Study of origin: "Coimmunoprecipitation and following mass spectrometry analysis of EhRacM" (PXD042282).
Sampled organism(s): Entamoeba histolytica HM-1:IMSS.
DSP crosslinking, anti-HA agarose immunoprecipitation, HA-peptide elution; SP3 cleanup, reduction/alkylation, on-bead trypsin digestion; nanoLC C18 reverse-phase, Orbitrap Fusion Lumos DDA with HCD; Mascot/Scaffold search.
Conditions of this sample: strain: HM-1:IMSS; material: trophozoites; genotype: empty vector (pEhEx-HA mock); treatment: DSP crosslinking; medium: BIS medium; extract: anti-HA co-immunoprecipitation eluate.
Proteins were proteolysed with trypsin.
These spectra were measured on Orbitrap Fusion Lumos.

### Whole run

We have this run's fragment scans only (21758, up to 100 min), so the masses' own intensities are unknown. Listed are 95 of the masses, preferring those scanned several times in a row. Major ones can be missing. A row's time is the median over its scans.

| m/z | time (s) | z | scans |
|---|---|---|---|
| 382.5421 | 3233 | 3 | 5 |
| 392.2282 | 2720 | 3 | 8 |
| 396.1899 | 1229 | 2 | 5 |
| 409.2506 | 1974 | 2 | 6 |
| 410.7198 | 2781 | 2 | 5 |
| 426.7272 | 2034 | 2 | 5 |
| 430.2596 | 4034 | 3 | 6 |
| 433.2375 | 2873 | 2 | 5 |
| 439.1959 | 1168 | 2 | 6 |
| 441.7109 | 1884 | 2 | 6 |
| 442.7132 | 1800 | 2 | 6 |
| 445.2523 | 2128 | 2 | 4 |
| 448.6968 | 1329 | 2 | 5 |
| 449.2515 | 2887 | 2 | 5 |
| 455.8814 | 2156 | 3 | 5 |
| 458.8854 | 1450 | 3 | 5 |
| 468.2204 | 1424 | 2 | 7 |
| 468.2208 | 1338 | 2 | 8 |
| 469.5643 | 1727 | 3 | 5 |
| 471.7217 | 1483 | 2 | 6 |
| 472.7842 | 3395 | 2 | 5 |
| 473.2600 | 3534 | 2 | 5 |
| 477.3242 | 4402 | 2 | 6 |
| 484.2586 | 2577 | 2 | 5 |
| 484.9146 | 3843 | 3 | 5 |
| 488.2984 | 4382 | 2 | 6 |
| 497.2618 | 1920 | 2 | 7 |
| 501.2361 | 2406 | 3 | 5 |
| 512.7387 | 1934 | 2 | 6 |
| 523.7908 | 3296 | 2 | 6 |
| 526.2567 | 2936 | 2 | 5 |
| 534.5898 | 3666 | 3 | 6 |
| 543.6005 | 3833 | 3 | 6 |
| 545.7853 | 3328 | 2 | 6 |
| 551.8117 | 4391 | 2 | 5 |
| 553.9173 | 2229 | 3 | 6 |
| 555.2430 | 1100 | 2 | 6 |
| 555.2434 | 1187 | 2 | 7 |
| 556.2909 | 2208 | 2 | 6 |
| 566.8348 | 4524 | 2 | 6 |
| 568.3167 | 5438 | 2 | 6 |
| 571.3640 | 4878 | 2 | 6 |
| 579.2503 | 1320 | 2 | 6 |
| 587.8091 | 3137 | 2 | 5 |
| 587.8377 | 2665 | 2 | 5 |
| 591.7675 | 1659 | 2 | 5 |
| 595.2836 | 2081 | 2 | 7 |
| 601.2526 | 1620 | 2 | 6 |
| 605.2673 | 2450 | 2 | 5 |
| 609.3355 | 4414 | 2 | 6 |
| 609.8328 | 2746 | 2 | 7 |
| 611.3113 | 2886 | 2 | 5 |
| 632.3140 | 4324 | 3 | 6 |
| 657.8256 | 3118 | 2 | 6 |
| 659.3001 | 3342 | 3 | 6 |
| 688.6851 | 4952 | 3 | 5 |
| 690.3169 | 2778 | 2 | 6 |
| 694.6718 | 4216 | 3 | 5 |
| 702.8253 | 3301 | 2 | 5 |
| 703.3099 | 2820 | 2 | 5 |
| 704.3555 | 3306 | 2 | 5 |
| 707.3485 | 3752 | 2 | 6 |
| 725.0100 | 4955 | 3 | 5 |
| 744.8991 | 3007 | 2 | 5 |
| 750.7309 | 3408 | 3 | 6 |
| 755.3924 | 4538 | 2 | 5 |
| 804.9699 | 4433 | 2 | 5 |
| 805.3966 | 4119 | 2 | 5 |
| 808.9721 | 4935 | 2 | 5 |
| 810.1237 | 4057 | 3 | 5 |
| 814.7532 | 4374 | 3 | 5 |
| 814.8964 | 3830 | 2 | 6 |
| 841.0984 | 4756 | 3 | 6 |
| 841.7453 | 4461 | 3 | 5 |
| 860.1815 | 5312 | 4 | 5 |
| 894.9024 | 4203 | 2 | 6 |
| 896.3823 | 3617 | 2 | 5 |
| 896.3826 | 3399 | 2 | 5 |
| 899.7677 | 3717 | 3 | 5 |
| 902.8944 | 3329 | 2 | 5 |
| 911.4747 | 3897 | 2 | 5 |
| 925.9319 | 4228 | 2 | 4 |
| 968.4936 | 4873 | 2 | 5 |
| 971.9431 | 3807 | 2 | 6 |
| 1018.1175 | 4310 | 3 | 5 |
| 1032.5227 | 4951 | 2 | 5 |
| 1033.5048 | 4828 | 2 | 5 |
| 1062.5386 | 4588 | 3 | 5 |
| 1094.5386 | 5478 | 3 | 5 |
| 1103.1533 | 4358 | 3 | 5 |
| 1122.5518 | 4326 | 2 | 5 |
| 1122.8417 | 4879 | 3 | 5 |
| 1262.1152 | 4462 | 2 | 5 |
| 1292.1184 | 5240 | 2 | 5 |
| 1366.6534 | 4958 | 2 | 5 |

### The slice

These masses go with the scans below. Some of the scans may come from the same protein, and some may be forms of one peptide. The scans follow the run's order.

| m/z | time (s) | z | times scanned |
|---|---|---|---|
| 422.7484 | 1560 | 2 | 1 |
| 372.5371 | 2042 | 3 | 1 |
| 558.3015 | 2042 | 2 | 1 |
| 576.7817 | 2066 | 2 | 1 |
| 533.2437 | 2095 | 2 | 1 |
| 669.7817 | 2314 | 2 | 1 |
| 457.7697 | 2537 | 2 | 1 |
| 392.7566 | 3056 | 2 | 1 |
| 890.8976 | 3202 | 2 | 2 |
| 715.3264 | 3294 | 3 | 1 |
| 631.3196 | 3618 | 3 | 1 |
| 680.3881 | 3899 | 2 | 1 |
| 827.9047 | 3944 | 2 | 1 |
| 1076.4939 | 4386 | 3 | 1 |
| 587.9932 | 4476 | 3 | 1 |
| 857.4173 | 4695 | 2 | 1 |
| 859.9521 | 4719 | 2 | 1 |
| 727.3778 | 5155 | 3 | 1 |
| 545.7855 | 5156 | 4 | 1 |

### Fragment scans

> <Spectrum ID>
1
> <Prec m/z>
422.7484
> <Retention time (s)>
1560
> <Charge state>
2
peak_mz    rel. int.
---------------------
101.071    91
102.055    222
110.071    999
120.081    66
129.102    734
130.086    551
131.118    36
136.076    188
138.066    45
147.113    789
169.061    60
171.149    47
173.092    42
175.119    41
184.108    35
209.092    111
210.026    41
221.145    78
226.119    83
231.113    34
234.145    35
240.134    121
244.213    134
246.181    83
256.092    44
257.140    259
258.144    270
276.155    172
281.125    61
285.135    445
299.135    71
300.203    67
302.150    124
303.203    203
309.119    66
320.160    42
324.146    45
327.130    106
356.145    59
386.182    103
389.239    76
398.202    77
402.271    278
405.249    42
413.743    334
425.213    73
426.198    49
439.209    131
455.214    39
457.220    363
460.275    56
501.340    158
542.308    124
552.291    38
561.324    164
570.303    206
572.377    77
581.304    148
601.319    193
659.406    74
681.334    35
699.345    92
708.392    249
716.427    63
Call: QGSAVVGVK
How sure: 99%
Protein: Proteasome alpha subunit, putative (EHI_086080, C4M363)
Ions assigned: y1 +K 147.113, y2 +V 246.181, y3 +G 303.203, y4 +V 402.271, y5 +V 501.340, y6 +A 572.377, y7 +S 659.406, y8 +G 716.427, y1-H2O 129.102, y1-NH3 130.086, b2-NH3 169.061, b3-NH3 256.092, b4-NH3 327.130, b5-H2O 425.213, b5-NH3 426.198, b7-H2O 581.304, a1 101.071, p-H2O++ 413.743, int. SAV-H2O 240.134, int. SAV 258.144
Another precursor seems to contribute: HFTAIEK [z=2] - y2 276.155, b2 285.135, b3 386.182, y3 389.239, b4 457.220, y4 460.275, y5 561.324, b5 570.303, b6 699.345, y6 708.392

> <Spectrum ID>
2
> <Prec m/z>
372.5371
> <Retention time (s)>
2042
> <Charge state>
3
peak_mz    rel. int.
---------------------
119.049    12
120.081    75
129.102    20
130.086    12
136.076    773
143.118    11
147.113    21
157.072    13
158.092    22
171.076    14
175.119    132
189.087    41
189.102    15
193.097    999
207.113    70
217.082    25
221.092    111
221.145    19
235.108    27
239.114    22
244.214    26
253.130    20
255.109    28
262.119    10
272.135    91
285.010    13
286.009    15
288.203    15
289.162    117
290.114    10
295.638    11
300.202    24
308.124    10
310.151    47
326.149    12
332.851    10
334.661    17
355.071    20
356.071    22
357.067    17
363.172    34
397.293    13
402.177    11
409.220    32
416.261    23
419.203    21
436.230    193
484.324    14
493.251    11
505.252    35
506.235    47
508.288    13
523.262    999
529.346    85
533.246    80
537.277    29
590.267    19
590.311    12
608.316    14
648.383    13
Call: THAVVATFNR
How sure: 99%
Protein: Proteasome alpha subunit, putative (EHI_086080, C4M363)
Ions assigned: y1 +R 175.119, y2 +N 289.162, y3 +F 436.230, y4 +T 537.277, y5 +A 608.316, b2 +TH 239.114, b3 +A 310.151, b4 +V 409.220, b5 +V 508.288, y1-NH3 158.092, y2-NH3 272.135, y3-NH3 419.203, Imm-F 120.081

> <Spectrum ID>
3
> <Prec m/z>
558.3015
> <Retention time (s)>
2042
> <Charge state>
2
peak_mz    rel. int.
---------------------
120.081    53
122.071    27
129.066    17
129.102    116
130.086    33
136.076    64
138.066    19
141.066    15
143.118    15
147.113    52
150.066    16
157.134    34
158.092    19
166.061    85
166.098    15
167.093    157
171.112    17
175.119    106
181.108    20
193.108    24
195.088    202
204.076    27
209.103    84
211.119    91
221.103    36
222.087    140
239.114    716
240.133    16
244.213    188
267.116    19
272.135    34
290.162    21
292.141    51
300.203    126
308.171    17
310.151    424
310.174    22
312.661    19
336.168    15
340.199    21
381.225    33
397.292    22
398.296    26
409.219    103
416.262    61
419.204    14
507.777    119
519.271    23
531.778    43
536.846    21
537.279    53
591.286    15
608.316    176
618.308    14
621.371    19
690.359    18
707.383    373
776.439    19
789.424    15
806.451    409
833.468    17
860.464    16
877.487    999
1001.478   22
Same neutral mass as scan 2, in a different charge state and at about the same time. Shared peaks include that scan's b2, b3, b4, y1, y4 and y5.
Call: THAVVATFNR
How sure: 99%
Protein: Proteasome alpha subunit, putative (EHI_086080, C4M363)
Ions assigned: y1 +R 175.119, y4 +TFN 537.279, y5 +A 608.316, y6 +V 707.383, y7 +V 806.451, y8 +A 877.487, y9++ +H 507.777, b2 +TH 239.114, b3 +A 310.151, b4 +V 409.219, y1-NH3 158.092, y2-NH3 272.135, y3-NH3 419.204, y4-H2O 519.271, y5-NH3 591.286, y6-NH3 690.359, y7-NH3 789.424, y8-NH3 860.464, b2-H2O 221.103, b3-H2O 292.141, a2 211.119, a4 381.225, int. AV-CO 143.118, int. AV 171.112, int. HA-CO 181.108, int. HA 209.103, int. HAV 308.171, Imm-F 120.081

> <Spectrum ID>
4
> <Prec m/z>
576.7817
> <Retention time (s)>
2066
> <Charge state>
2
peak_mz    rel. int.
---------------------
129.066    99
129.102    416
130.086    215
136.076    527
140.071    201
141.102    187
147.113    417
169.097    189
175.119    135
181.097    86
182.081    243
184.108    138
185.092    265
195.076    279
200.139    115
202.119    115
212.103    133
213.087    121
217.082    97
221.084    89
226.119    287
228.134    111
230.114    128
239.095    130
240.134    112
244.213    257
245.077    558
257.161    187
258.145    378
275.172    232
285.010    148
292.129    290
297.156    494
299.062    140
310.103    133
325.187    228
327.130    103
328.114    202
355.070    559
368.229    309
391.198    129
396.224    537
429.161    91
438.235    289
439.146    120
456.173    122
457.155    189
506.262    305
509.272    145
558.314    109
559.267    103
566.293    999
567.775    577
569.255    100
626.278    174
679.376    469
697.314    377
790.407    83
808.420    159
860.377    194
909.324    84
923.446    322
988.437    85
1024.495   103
Call: QTDELGAYQK
How sure: 99%
Protein: Proteasome alpha subunit, putative (EHI_086080, C4M363)
Ions assigned: y1 +K 147.113, y2 +Q 275.172, y3 +Y 438.235, y4 +A 509.272, y5 +G 566.293, y6 +L 679.376, y7 +E 808.420, y8 +D 923.446, y9 +T 1024.495, b2 +QT 230.114, y1-H2O 129.102, y1-NH3 130.086, y2-H2O 257.161, y2-NH3 258.145, y7-H2O 790.407, b2-H2O 212.103, b2-NH3 213.087, b3-H2O 327.130, b3-NH3 328.114, b4-H2O 456.173, b4-NH3 457.155, b5-H2O 569.255, b6-H2O 626.278, b7-H2O 697.314, b8-H2O 860.377, b9-H2O 988.437, a2 202.119, p-H2O++ 567.775, int. GA 129.066, int. TD 217.082, int. DE 245.077, int. YQ 292.129, Imm-Y 136.076

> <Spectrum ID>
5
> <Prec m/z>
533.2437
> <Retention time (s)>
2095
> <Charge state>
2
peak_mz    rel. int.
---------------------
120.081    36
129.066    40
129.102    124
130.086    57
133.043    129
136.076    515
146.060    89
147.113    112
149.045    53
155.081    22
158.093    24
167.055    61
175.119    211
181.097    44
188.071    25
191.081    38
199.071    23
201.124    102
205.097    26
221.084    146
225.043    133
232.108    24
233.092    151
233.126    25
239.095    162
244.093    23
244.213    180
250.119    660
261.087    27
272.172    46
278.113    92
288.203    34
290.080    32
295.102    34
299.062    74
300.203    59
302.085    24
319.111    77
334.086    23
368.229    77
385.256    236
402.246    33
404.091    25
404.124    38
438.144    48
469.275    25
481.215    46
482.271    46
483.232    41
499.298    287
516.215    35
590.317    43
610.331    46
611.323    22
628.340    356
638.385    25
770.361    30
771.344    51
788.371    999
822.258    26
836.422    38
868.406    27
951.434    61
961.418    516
Call: NYC(cam)ENPIR
How sure: 99%
Protein: Uncharacterized protein (EHI_062960, C4M8G4)
Ions assigned: y1 +R 175.119, y2 +I 288.203, y3 +P 385.256, y4 +N 499.298, y5 +E 628.340, y6 +C(cam) 788.371, y7 +Y 951.434, b2 +NY 278.113, b3 +C(cam) 438.144, y1-NH3 158.093, y3-NH3 368.229, y4-NH3 482.271, y5-H2O 610.331, y6-H2O 770.361, y6-NH3 771.344, b2-NH3 261.087, a2 250.119, int. EN 244.093, int. C(cam)E 290.080, int. C(cam)EN 404.124, Imm-C(cam) 133.043, Imm-Y 136.076

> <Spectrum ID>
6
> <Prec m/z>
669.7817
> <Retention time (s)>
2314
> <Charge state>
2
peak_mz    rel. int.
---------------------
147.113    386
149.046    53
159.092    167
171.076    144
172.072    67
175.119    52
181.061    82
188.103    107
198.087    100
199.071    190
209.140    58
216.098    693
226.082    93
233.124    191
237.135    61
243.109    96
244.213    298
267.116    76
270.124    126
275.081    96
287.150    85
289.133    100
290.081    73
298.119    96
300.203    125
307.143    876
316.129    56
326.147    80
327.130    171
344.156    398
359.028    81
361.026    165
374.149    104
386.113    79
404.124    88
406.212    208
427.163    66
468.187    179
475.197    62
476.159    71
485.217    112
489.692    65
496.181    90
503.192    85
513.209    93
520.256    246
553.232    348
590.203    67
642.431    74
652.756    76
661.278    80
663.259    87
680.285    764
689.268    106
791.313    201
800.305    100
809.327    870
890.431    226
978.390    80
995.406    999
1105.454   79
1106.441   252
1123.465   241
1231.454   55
Call: TNQWEC(cam)NVC(cam)K
How sure: 99%
Protein: Uncharacterized protein (EHI_062960, C4M8G4)
Ions assigned: y1 +K 147.113, y2 +C(cam) 307.143, y3 +V 406.212, y4 +N 520.256, y5 +C(cam) 680.285, y6 +E 809.327, y7 +W 995.406, y8 +Q 1123.465, b2 +TN 216.098, b3 +Q 344.156, y2-H2O 289.133, y5-NH3 663.259, y6-H2O 791.313, y7-NH3 978.390, y7-NH3++ 489.692, y8-H2O 1105.454, y8-NH3 1106.441, y8-H2O++ 553.232, b2-H2O 198.087, b2-NH3 199.071, b3-H2O 326.147, b3-NH3 327.130, b4-NH3 513.209, a2 188.103, int. NQ 243.109, int. C(cam)N 275.081, int. EC(cam) 290.081, int. WE-H2O 298.119, int. WE 316.129, int. C(cam)NV 374.149, int. EC(cam)N-H2O 386.113, int. EC(cam)N 404.124, int. WEC(cam) 476.159, int. EC(cam)NV 503.192, int. WEC(cam)N 590.203, Imm-W 159.092

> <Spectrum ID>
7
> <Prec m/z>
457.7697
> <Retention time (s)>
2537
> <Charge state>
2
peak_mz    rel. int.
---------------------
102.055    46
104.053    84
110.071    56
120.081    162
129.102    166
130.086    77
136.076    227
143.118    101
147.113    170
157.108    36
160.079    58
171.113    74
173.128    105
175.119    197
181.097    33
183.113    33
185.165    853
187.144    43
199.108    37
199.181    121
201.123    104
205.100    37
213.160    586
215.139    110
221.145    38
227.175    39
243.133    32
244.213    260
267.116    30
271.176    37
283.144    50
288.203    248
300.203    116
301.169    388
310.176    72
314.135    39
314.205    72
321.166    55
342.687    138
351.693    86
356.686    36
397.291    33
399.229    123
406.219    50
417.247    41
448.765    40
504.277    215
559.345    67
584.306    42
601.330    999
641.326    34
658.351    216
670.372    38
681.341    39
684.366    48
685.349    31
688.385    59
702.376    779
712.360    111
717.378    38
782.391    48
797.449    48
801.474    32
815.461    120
Call: VLTPSEIR
How sure: 99%
Protein: Proteasome subunit alpha type (EHI_052140, C4M854)
Ions assigned: y1 +R 175.119, y2 +I 288.203, y3 +E 417.247, y4 +S 504.277, y5 +P 601.330, y5++ 301.169, y6 +T 702.376, y6++ 351.693, y7 +L 815.461, b2 +VL 213.160, b3 +T 314.205, y1-H2O 157.108, y2-NH3 271.176, y5-NH3 584.306, y6-H2O 684.366, y6-NH3 685.349, y6-H2O++ 342.687, y7-H2O 797.449, a2 185.165, p-H2O++ 448.765, int. TP-CO 171.113, int. TP-H2O 181.097, int. LT-CO 187.144, int. TP 199.108, int. LT 215.139, int. EI 243.133, int. PSE 314.135, Imm-E 102.055

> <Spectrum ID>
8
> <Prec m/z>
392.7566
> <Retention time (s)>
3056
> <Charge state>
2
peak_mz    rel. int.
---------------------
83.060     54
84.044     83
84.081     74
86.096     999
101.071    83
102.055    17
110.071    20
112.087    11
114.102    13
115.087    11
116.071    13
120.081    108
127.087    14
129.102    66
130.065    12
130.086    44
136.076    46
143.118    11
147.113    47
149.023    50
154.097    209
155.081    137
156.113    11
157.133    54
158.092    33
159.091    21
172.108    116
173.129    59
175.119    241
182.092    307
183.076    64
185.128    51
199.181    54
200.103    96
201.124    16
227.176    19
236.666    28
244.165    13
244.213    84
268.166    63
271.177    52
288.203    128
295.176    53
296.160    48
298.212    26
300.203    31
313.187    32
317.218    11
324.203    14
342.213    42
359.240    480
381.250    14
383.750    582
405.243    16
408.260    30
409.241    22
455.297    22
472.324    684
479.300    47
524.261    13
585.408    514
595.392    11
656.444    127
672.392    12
Call: QAILALR
How sure: 99%
Protein: Proteasome alpha subunit, putative (EHI_086080, C4M363)
Ions assigned: y1 +R 175.119, y2 +L 288.203, y3 +A 359.240, y4 +L 472.324, y4++ 236.666, y5 +I 585.408, y6 +A 656.444, b2 +QA 200.103, b3 +I 313.187, y1-NH3 158.092, y2-NH3 271.177, y3-NH3 342.213, y4-NH3 455.297, b2-H2O 182.092, b2-NH3 183.076, b3-H2O 295.176, b3-NH3 296.160, b4-H2O 408.260, b4-NH3 409.241, b5-H2O 479.300, a1 101.071, a2 172.108, p-H2O++ 383.750, int. AI-CO 157.133, int. AI 185.128, int. IL-CO 199.181, int. IL 227.176, int. AIL 298.212, Imm-Q-NH3 84.044, Imm-L/I 86.096, Imm-R-NH3 112.087

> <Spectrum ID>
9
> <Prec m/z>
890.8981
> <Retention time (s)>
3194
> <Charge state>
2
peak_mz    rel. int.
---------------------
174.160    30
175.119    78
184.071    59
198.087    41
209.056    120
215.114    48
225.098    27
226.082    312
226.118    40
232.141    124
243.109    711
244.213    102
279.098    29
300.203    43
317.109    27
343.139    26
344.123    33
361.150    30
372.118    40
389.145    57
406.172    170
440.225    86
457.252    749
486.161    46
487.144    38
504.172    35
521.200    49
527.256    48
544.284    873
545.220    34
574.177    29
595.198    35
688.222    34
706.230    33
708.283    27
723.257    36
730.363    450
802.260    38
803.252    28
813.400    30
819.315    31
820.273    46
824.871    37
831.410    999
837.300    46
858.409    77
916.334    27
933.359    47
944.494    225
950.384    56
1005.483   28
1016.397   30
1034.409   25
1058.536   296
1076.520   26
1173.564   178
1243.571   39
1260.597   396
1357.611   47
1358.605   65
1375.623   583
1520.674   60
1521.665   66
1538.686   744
Call: NQYDSDNITWSPQGR
How sure: 99%
Protein: Proteasome alpha subunit, putative (EHI_086080, C4M363)
Ions assigned: y1 +R 175.119, y2 +G 232.141, y4 +PQ 457.252, y5 +S 544.284, y6 +W 730.363, y7 +T 831.410, y8 +I 944.494, y9 +N 1058.536, y10 +D 1173.564, y11 +S 1260.597, y12 +D 1375.623, y13 +Y 1538.686, b2 +NQ 243.109, b3 +Y 406.172, b4 +D 521.200, b6 +SD 723.257, b7 +N 837.300, b8 +I 950.384, y4-NH3 440.225, y5-NH3 527.256, y7-H2O 813.400, y11-NH3 1243.571, y12-H2O 1357.611, y12-NH3 1358.605, y13-H2O 1520.674, y13-NH3 1521.665, y14-H2O++ 824.871, b2-H2O 225.098, b2-NH3 226.082, b3-NH3 389.145, b4-NH3 504.172, b6-NH3 706.230, b7-NH3 820.273, b8-NH3 933.359, b9-NH3 1034.409, a2 215.114, int. PQ 226.118, int. YD 279.098, int. SDN 317.109

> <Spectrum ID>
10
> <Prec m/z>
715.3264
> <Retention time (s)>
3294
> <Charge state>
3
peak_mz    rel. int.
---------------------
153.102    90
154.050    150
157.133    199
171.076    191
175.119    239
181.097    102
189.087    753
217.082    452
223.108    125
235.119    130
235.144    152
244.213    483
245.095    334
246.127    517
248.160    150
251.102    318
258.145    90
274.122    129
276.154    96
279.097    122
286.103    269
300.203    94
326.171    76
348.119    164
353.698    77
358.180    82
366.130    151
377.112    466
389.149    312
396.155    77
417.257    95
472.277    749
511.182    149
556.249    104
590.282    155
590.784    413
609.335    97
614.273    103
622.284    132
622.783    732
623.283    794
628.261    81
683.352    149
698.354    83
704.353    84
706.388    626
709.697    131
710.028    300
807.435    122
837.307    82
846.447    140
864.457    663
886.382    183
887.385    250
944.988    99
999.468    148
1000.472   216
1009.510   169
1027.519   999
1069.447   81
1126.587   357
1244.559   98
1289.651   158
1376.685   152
Call: SEC(cam)IDYSYVYGTPHPVEK
How sure: 99%
Protein: Proteasome alpha subunit, putative (EHI_086080, C4M363)
Ions assigned: y2 +EK 276.154, y4 +PV 472.277, y5 +H 609.335, y6 +P 706.388, y6++ 353.698, y7 +T 807.435, y8 +G 864.457, y9 +Y 1027.519, y10 +V 1126.587, y11 +Y 1289.651, y12 +S 1376.685, b2 +SE 217.082, b3 +C(cam) 377.112, y2-H2O 258.145, y8-H2O 846.447, y9-H2O 1009.510, b7-H2O 837.307, a2 189.087, int. YS-CO 223.108, int. PH 235.119, int. C(cam)I-CO 246.127, int. YS 251.102, int. C(cam)I 274.122, int. DY 279.097, int. PVE 326.171, int. DYS-H2O 348.119, int. DYS 366.130, int. C(cam)ID 389.149

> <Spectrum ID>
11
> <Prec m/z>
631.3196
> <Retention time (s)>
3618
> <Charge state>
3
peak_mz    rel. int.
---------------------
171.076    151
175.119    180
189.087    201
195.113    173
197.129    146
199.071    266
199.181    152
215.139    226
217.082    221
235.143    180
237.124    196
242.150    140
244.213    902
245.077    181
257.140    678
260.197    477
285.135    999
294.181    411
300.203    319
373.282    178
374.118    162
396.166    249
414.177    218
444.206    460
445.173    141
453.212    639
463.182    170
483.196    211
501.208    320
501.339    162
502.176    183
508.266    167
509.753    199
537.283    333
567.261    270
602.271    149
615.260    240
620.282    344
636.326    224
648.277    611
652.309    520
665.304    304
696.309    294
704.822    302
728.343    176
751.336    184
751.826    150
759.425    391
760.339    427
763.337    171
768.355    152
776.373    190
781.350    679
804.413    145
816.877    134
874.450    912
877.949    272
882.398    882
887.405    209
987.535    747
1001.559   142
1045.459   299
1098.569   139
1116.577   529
Call: HFESFKELDEEQLIK
How sure: 99%
Protein: Proteasome alpha subunit, putative (EHI_086080, C4M363)
Ions assigned: y2 +IK 260.197, y3 +L 373.282, y4 +Q 501.339, y6 +EE 759.425, y7 +D 874.450, y8 +L 987.535, y9 +E 1116.577, y13++ 804.413, y14++ +F 877.949, b2 +HF 285.135, b3 +E 414.177, b4 +S 501.208, b5 +F 648.277, b6 +K 776.373, b7++ +E 453.212, b8++ +L 509.753, b9++ +D 567.261, b11++ +EE 696.309, b12++ +Q 760.339, b13++ +L 816.877, y9-H2O 1098.569, b3-H2O 396.166, b4-H2O 483.196, b7-H2O 887.405, b7-H2O++ 444.206, b12-H2O++ 751.336, b12-NH3++ 751.826, a2 257.140, a5 620.282, int. QL 242.150, int. DE 245.077, int. DEE 374.118, int. DEEQ 502.176
Another precursor seems to contribute: ESYTEDGWFK [z=2] - b2 217.082, y2 294.181, y4 537.283, y5 652.309, y6 781.350, y7 882.398, y8 1045.459

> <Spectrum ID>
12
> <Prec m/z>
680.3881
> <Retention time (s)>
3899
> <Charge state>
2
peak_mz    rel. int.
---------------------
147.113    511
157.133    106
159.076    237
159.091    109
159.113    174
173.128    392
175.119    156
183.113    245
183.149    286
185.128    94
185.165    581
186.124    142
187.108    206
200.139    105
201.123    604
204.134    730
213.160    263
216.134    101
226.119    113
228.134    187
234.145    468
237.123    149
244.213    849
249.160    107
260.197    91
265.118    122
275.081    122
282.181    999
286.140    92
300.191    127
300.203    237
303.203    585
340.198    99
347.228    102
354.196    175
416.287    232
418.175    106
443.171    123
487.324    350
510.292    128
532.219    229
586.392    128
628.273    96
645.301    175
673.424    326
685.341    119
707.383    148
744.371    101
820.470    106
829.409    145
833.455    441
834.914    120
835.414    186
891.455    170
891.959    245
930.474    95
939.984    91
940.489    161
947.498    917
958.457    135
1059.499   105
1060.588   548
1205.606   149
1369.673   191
Call: LSVLNC(cam)SVAIVGK
How sure: 99%
Protein: Proteasome alpha subunit, putative (EHI_086080, C4M363)
Ions assigned: y1 +K 147.113, y2 +G 204.134, y3 +V 303.203, y4 +I 416.287, y5 +A 487.324, y6 +V 586.392, y7 +S 673.424, y8 +C(cam) 833.455, y9 +N 947.498, y10 +L 1060.588, b2 +LS 201.123, b3 +V 300.191, y2-H2O 186.124, y2-NH3 187.108, y9-NH3 930.474, b2-H2O 183.113, b3-H2O 282.181, b5-NH3 510.292, a2 173.128, int. AI-CO 157.133, int. AI 185.128, int. VL-CO 185.165, int. LN-CO 200.139, int. VL 213.160, int. LN 228.134, int. NC(cam) 275.081, int. C(cam)SVA 418.175

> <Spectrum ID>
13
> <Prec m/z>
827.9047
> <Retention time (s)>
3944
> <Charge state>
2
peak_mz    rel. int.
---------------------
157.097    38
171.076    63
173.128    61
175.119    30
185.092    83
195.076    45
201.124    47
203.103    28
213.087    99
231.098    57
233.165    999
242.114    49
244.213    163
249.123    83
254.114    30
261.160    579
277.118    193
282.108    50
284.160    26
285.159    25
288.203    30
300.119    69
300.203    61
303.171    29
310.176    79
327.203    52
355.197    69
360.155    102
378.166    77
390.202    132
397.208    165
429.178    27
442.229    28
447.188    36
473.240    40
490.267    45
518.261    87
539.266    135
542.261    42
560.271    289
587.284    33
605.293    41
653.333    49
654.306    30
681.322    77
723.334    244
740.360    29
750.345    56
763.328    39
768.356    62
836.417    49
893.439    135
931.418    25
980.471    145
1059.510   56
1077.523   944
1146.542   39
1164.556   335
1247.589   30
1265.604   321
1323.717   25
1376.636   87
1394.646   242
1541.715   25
Call: LFETSPSGLYYSYK
How sure: 99%
Protein: Proteasome alpha subunit, putative (EHI_086080, C4M363)
Ions assigned: y2 +YK 310.176, y3 +S 397.208, y4 +Y 560.271, y5 +Y 723.334, y6 +L 836.417, y7 +G 893.439, y8 +S 980.471, y9 +P 1077.523, y9++ 539.266, y10 +S 1164.556, y11 +T 1265.604, y12 +E 1394.646, y13 +F 1541.715, b2 +LF 261.160, b3 +E 390.202, y4-H2O 542.261, y9-H2O 1059.510, y10-H2O 1146.542, y11-H2O 1247.589, y12-H2O 1376.636, b4-H2O 473.240, a2 233.165, int. SP-CO 157.097, int. SP 185.092, int. ET-CO 203.103, int. ET-H2O 213.087, int. ET 231.098, int. PSG 242.114, int. FE-CO 249.123, int. FE 277.118, int. PSGL 355.197, int. FET-H2O 360.155, int. FET 378.166, int. PSGLY 518.261, int. PSGLYY 681.322

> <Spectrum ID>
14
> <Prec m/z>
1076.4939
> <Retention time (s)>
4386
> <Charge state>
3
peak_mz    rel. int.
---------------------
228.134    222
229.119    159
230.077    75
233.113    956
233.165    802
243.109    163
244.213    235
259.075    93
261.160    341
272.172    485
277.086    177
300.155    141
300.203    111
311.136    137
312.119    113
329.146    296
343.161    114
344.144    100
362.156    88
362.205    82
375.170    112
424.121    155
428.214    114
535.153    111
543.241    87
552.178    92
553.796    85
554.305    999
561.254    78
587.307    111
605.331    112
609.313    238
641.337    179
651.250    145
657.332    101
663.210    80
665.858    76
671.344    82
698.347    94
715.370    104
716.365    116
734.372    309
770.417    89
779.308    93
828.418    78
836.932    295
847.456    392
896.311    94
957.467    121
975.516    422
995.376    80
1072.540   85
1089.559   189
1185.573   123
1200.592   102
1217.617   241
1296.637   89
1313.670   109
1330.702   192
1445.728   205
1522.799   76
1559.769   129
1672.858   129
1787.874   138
Call: FITDKELQNQLDNLDTQQM(ox)EM(ox)VQAEVD
How sure: 99%
Protein: Proteasome alpha subunit, putative (EHI_086080, C4M363)
Ions assigned: y2 +VD 233.113, y3 +E 362.156, y5 +QA 561.254, b2 +FI 261.160, b3 +T 362.205, b5 +DK 605.331, b6 +E 734.372, b7 +L 847.456, b8 +Q 975.516, b9 +N 1089.559, b10 +Q 1217.617, b10++ 609.313, b11 +L 1330.702, b11++ 665.858, b12 +D 1445.728, b13 +N 1559.769, b14 +L 1672.858, b14++ 836.932, b15 +D 1787.874, y3-H2O 344.144, y5-H2O 543.241, b6-H2O 716.365, b9-NH3 1072.540, b10-NH3 1200.592, b11-NH3 1313.670, b14-NH3++ 828.418, a2 233.165, int. NL 228.134, int. LD 229.119, int. DN 230.077, int. QN 243.109, int. M(ox)E-H2O 259.075, int. M(ox)E 277.086, int. AEV 300.155, int. QAE-H2O 311.136, int. QAE 329.146, int. LDN 343.161, int. M(ox)VQ 375.170, int. M(ox)EM(ox) 424.121, int. VQAE 428.214, int. QM(ox)EM(ox) 552.178

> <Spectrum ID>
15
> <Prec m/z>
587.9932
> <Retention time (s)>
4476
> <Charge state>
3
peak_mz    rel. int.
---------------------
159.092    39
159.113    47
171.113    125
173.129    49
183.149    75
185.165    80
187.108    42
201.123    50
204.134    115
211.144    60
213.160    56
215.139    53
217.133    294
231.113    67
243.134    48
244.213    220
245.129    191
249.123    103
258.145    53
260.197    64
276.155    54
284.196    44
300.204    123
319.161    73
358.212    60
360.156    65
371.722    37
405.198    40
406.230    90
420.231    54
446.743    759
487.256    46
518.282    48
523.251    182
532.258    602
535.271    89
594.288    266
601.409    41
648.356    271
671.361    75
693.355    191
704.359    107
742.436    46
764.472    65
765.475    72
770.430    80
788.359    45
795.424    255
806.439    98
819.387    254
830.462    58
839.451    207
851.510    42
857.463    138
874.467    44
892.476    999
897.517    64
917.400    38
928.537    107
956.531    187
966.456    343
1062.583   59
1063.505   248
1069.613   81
Call: GGVRPFGVSVLVAGFDGK
How sure: 99%
Protein: Proteasome subunit alpha type (EHI_052140, C4M854)
Ions assigned: y2 +GK 204.134, y3 +D 319.161, y5 +GF 523.251, y6 +A 594.288, y7 +V 693.355, y8 +L 806.439, y13++ 648.356, b7 671.361, b8 +V 770.430, b9 +S 857.463, b10 +V 956.531, b11 +L 1069.613, y2-NH3 187.108, b9-H2O 839.451, b9-H2O++ 420.231, a8 742.436, a10 928.537, int. LVA 284.196
Another precursor seems to contribute: IPFDWLEEK [z=2] - b2 211.144, y2 276.155, b3 358.212, y3 405.198, y4 518.282, y5 704.359, y6 819.387, y7 966.456, y8 1063.505

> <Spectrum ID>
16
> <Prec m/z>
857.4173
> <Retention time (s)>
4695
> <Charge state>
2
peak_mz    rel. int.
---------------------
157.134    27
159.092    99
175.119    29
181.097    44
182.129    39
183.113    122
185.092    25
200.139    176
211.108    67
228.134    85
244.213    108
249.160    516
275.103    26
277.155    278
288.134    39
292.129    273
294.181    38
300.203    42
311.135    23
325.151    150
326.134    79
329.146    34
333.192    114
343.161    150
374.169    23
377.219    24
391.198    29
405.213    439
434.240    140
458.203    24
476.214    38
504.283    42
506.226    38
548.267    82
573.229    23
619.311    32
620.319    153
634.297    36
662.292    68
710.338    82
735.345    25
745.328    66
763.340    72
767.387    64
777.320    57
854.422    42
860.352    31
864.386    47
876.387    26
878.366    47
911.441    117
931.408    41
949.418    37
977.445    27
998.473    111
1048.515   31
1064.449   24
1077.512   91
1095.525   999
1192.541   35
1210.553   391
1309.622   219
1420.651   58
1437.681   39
Call: LYQVDPSGSFWTWK
How sure: 99%
Protein: Proteasome subunit alpha type (EHI_052140, C4M854)
Ions assigned: y2 +WK 333.192, y3 +T 434.240, y4 +W 620.319, y5 +F 767.387, y6 +S 854.422, y7 +G 911.441, y8 +S 998.473, y9 +P 1095.525, y9++ 548.267, y10 +D 1210.553, y11 +V 1309.622, y12 +Q 1437.681, b2 +LY 277.155, b3 +Q 405.213, b4 +V 504.283, b5 +D 619.311, y9-H2O 1077.512, y10-H2O 1192.541, y12-NH3 1420.651, y12-H2O++ 710.338, a2 249.160, a3 377.219, int. PS 185.092, int. QV-CO 200.139, int. QV 228.134, int. WT 288.134, int. YQ 292.129, int. PSGS 329.146, int. QVD 343.161, int. YQV 391.198, int. PSGSF 476.214, int. YQVD 506.226, int. PSGSFW 662.292, Imm-W 159.092

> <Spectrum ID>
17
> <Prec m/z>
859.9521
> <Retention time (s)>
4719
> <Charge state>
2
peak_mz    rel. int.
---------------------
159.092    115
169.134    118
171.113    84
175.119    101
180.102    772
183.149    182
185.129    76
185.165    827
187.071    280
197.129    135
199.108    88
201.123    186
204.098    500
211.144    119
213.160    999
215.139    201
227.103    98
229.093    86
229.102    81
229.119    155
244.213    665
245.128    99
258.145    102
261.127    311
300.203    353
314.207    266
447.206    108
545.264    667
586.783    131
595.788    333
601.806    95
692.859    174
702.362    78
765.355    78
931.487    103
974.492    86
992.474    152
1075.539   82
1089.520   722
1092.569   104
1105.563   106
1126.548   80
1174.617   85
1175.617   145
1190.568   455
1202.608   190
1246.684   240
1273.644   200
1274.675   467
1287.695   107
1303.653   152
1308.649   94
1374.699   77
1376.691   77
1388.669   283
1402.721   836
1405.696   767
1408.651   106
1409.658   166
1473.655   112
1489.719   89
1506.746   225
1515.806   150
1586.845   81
Relative to scan 7, this peptide measures about 804.36 Da heavier. Recurring here: that scan's b2 and b3. Shifted by that mass: scan 7's y2 to 1092.569 (y9 here), y4 to 1308.649 (y11 here), y5 to 1405.696 (y12 here), y6 to 1506.746 (y13 here).
Call: VLTPSEIRDYLDIAN
How sure: 99%
Protein: Proteasome subunit alpha type (EHI_052140, C4M854)
Ions assigned: y2 +AN 204.098, y9 1092.569, y11 +SE 1308.649, y12 +P 1405.696, y13 +T 1506.746, b2 +VL 213.160, b3 +T 314.207, b10 1174.617, b11 +L 1287.695, b12 +D 1402.721, b13 +I 1515.806, b14 +A 1586.845, y2-NH3 187.071, y9-NH3 1075.539, y12-NH3 1388.669, y13-NH3 1489.719, b12-H2O++ 692.859, a2 185.165

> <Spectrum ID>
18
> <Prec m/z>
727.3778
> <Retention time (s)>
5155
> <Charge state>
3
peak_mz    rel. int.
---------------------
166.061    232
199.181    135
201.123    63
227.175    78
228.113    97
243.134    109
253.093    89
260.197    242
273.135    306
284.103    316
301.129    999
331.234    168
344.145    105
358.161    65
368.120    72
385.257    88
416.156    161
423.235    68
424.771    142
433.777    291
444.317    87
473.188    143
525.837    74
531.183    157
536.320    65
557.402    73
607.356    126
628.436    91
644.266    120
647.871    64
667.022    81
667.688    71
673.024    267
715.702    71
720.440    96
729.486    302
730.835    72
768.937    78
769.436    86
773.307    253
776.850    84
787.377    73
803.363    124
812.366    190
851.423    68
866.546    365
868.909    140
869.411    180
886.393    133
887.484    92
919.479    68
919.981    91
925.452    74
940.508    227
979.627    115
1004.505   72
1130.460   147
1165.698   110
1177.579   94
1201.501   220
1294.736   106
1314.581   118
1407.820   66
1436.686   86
Call: YHDDIELEDAIHTAILALK
How sure: 99%
Protein: Proteasome subunit alpha type (EHI_052140, C4M854)
Ions assigned: y2 +LK 260.197, y3 +A 331.234, y4 +L 444.317, y5 +I 557.402, y6 +A 628.436, y7 +T 729.486, y8 +H 866.546, y8++ 433.777, y9 +I 979.627, y10++ +A 525.837, y11 +D 1165.698, y12 +E 1294.736, y12++ 647.871, y13 +L 1407.820, y14++ +E 768.937, y17++ +DDI 940.508, y18+++ +H 673.024, b2 +YH 301.129, b3 +D 416.156, b4 +D 531.183, b5 +I 644.266, b6 +E 773.307, b7 +L 886.393, b9 +ED 1130.460, b10 +A 1201.501, b11 +I 1314.581, b13++ +HT 776.850, b14++ +A 812.366, b15++ +I 868.909, b16++ +L 925.452, y8-H2O++ 424.771, b14-H2O++ 803.363, a2 273.135, int. IL-CO 199.181, int. IL 227.175, int. IE 243.134, int. HD 253.093, int. DDI 344.145, int. DIE 358.161, int. HDD 368.120, int. AIHT 423.235, int. DDIE 473.188, y14++ isotope 769.436, b15++ isotope 869.411

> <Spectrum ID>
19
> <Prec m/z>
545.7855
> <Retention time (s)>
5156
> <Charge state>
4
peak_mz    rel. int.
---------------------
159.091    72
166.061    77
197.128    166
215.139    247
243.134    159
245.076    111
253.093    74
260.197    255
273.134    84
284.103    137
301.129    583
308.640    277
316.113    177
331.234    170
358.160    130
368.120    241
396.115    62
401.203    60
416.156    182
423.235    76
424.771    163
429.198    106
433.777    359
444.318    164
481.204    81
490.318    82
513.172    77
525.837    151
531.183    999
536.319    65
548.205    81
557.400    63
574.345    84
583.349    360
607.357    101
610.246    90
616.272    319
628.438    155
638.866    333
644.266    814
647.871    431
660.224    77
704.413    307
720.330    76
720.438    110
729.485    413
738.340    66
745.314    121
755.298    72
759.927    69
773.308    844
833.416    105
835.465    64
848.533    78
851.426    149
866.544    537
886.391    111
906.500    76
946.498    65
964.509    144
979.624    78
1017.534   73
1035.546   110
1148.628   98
The same neutral mass as scan 18, at another charge and at about the same time. Shared peaks include that scan's y5, y6, y7, y8, y8++, y9, y10++ and y12++.
Call: YHDDIELEDAIHTAILALK
How sure: 99%
Protein: Proteasome subunit alpha type (EHI_052140, C4M854)
Ions assigned: y2 +LK 260.197, y3 +A 331.234, y4 +L 444.318, y5 +I 557.400, y6 +A 628.438, y7 +T 729.485, y8 +H 866.544, y8++ 433.777, y9 +I 979.624, y9++ 490.318, y10++ +A 525.837, y11++ +D 583.349, y12++ +E 647.871, y13++ +L 704.413, b2 +YH 301.129, b3 +D 416.156, b4 +D 531.183, b5 +I 644.266, b6 +E 773.308, b7 +L 886.391, y8-H2O 848.533, y8-H2O++ 424.771, y11-H2O++ 574.345, y12-H2O++ 638.866, y14-H2O++ 759.927, b4-H2O 513.172, b6-H2O 755.298, a2 273.134, a5 616.272, a6 745.314, int. IE-CO 215.139, int. IE 243.134, int. ED 245.076, int. HD 253.093, int. EDA 316.113, int. DIE 358.160, int. HDD 368.120, int. AIHT 423.235, int. LEDA 429.198, int. HDDI 481.204

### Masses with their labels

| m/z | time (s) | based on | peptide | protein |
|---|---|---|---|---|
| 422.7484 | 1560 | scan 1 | QGSAVVGVK | Proteasome alpha subunit, putative (C4M363) |
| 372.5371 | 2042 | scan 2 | THAVVATFNR | Proteasome alpha subunit, putative (C4M363) |
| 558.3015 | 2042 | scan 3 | THAVVATFNR | Proteasome alpha subunit, putative (C4M363) |
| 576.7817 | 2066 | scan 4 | QTDELGAYQK | Proteasome alpha subunit, putative (C4M363) |
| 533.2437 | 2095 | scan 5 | NYC(cam)ENPIR | Uncharacterized protein (C4M8G4) |
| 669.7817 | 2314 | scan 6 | TNQWEC(cam)NVC(cam)K | Uncharacterized protein (C4M8G4) |
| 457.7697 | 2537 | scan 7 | VLTPSEIR | Proteasome subunit alpha type (C4M854) |
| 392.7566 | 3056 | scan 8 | QAILALR | Proteasome alpha subunit, putative (C4M363) |
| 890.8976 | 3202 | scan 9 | NQYDSDNITWSPQGR | Proteasome alpha subunit, putative (C4M363) |
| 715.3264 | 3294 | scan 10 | SEC(cam)IDYSYVYGTPHPVEK | Proteasome alpha subunit, putative (C4M363) |
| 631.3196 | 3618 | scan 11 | HFESFKELDEEQLIK | Proteasome alpha subunit, putative (C4M363) |
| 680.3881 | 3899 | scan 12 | LSVLNC(cam)SVAIVGK | Proteasome alpha subunit, putative (C4M363) |
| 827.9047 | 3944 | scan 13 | LFETSPSGLYYSYK | Proteasome alpha subunit, putative (C4M363) |
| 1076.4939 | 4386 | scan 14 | FITDKELQNQLDNLDTQQM(ox)EM(ox)VQAEVD | Proteasome alpha subunit, putative (C4M363) |
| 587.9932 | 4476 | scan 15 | GGVRPFGVSVLVAGFDGK | Proteasome subunit alpha type (C4M854) |
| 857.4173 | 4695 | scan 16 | LYQVDPSGSFWTWK | Proteasome subunit alpha type (C4M854) |
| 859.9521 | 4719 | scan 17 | VLTPSEIRDYLDIAN | Proteasome subunit alpha type (C4M854) |
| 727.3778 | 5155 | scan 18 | YHDDIELEDAIHTAILALK | Proteasome subunit alpha type (C4M854) |
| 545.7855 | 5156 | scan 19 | YHDDIELEDAIHTAILALK | Proteasome subunit alpha type (C4M854) |

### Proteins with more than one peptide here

- Scans 1, 2, 3, 4, 8, 9, 10, 11, 12, 13 and 14: 10 peptides of Proteasome alpha subunit, putative (EHI_086080, C4M363). These scans cover residues 4-18, 31-39, 42-61, 90-107, 143-156, 174-195, 205-217 and 223-249 of its 249 residues.
- Scans 5 and 6: 2 peptides of Uncharacterized protein (EHI_062960, C4M8G4). These scans cover residues 87-94 and 172-181 of its 206 residues.
- Scans 7, 15, 16, 17, 18 and 19: 5 peptides of Proteasome subunit alpha type (EHI_052140, C4M854). These scans cover residues 126-143, 147-160, 179-197 and 222-236 of its 236 residues.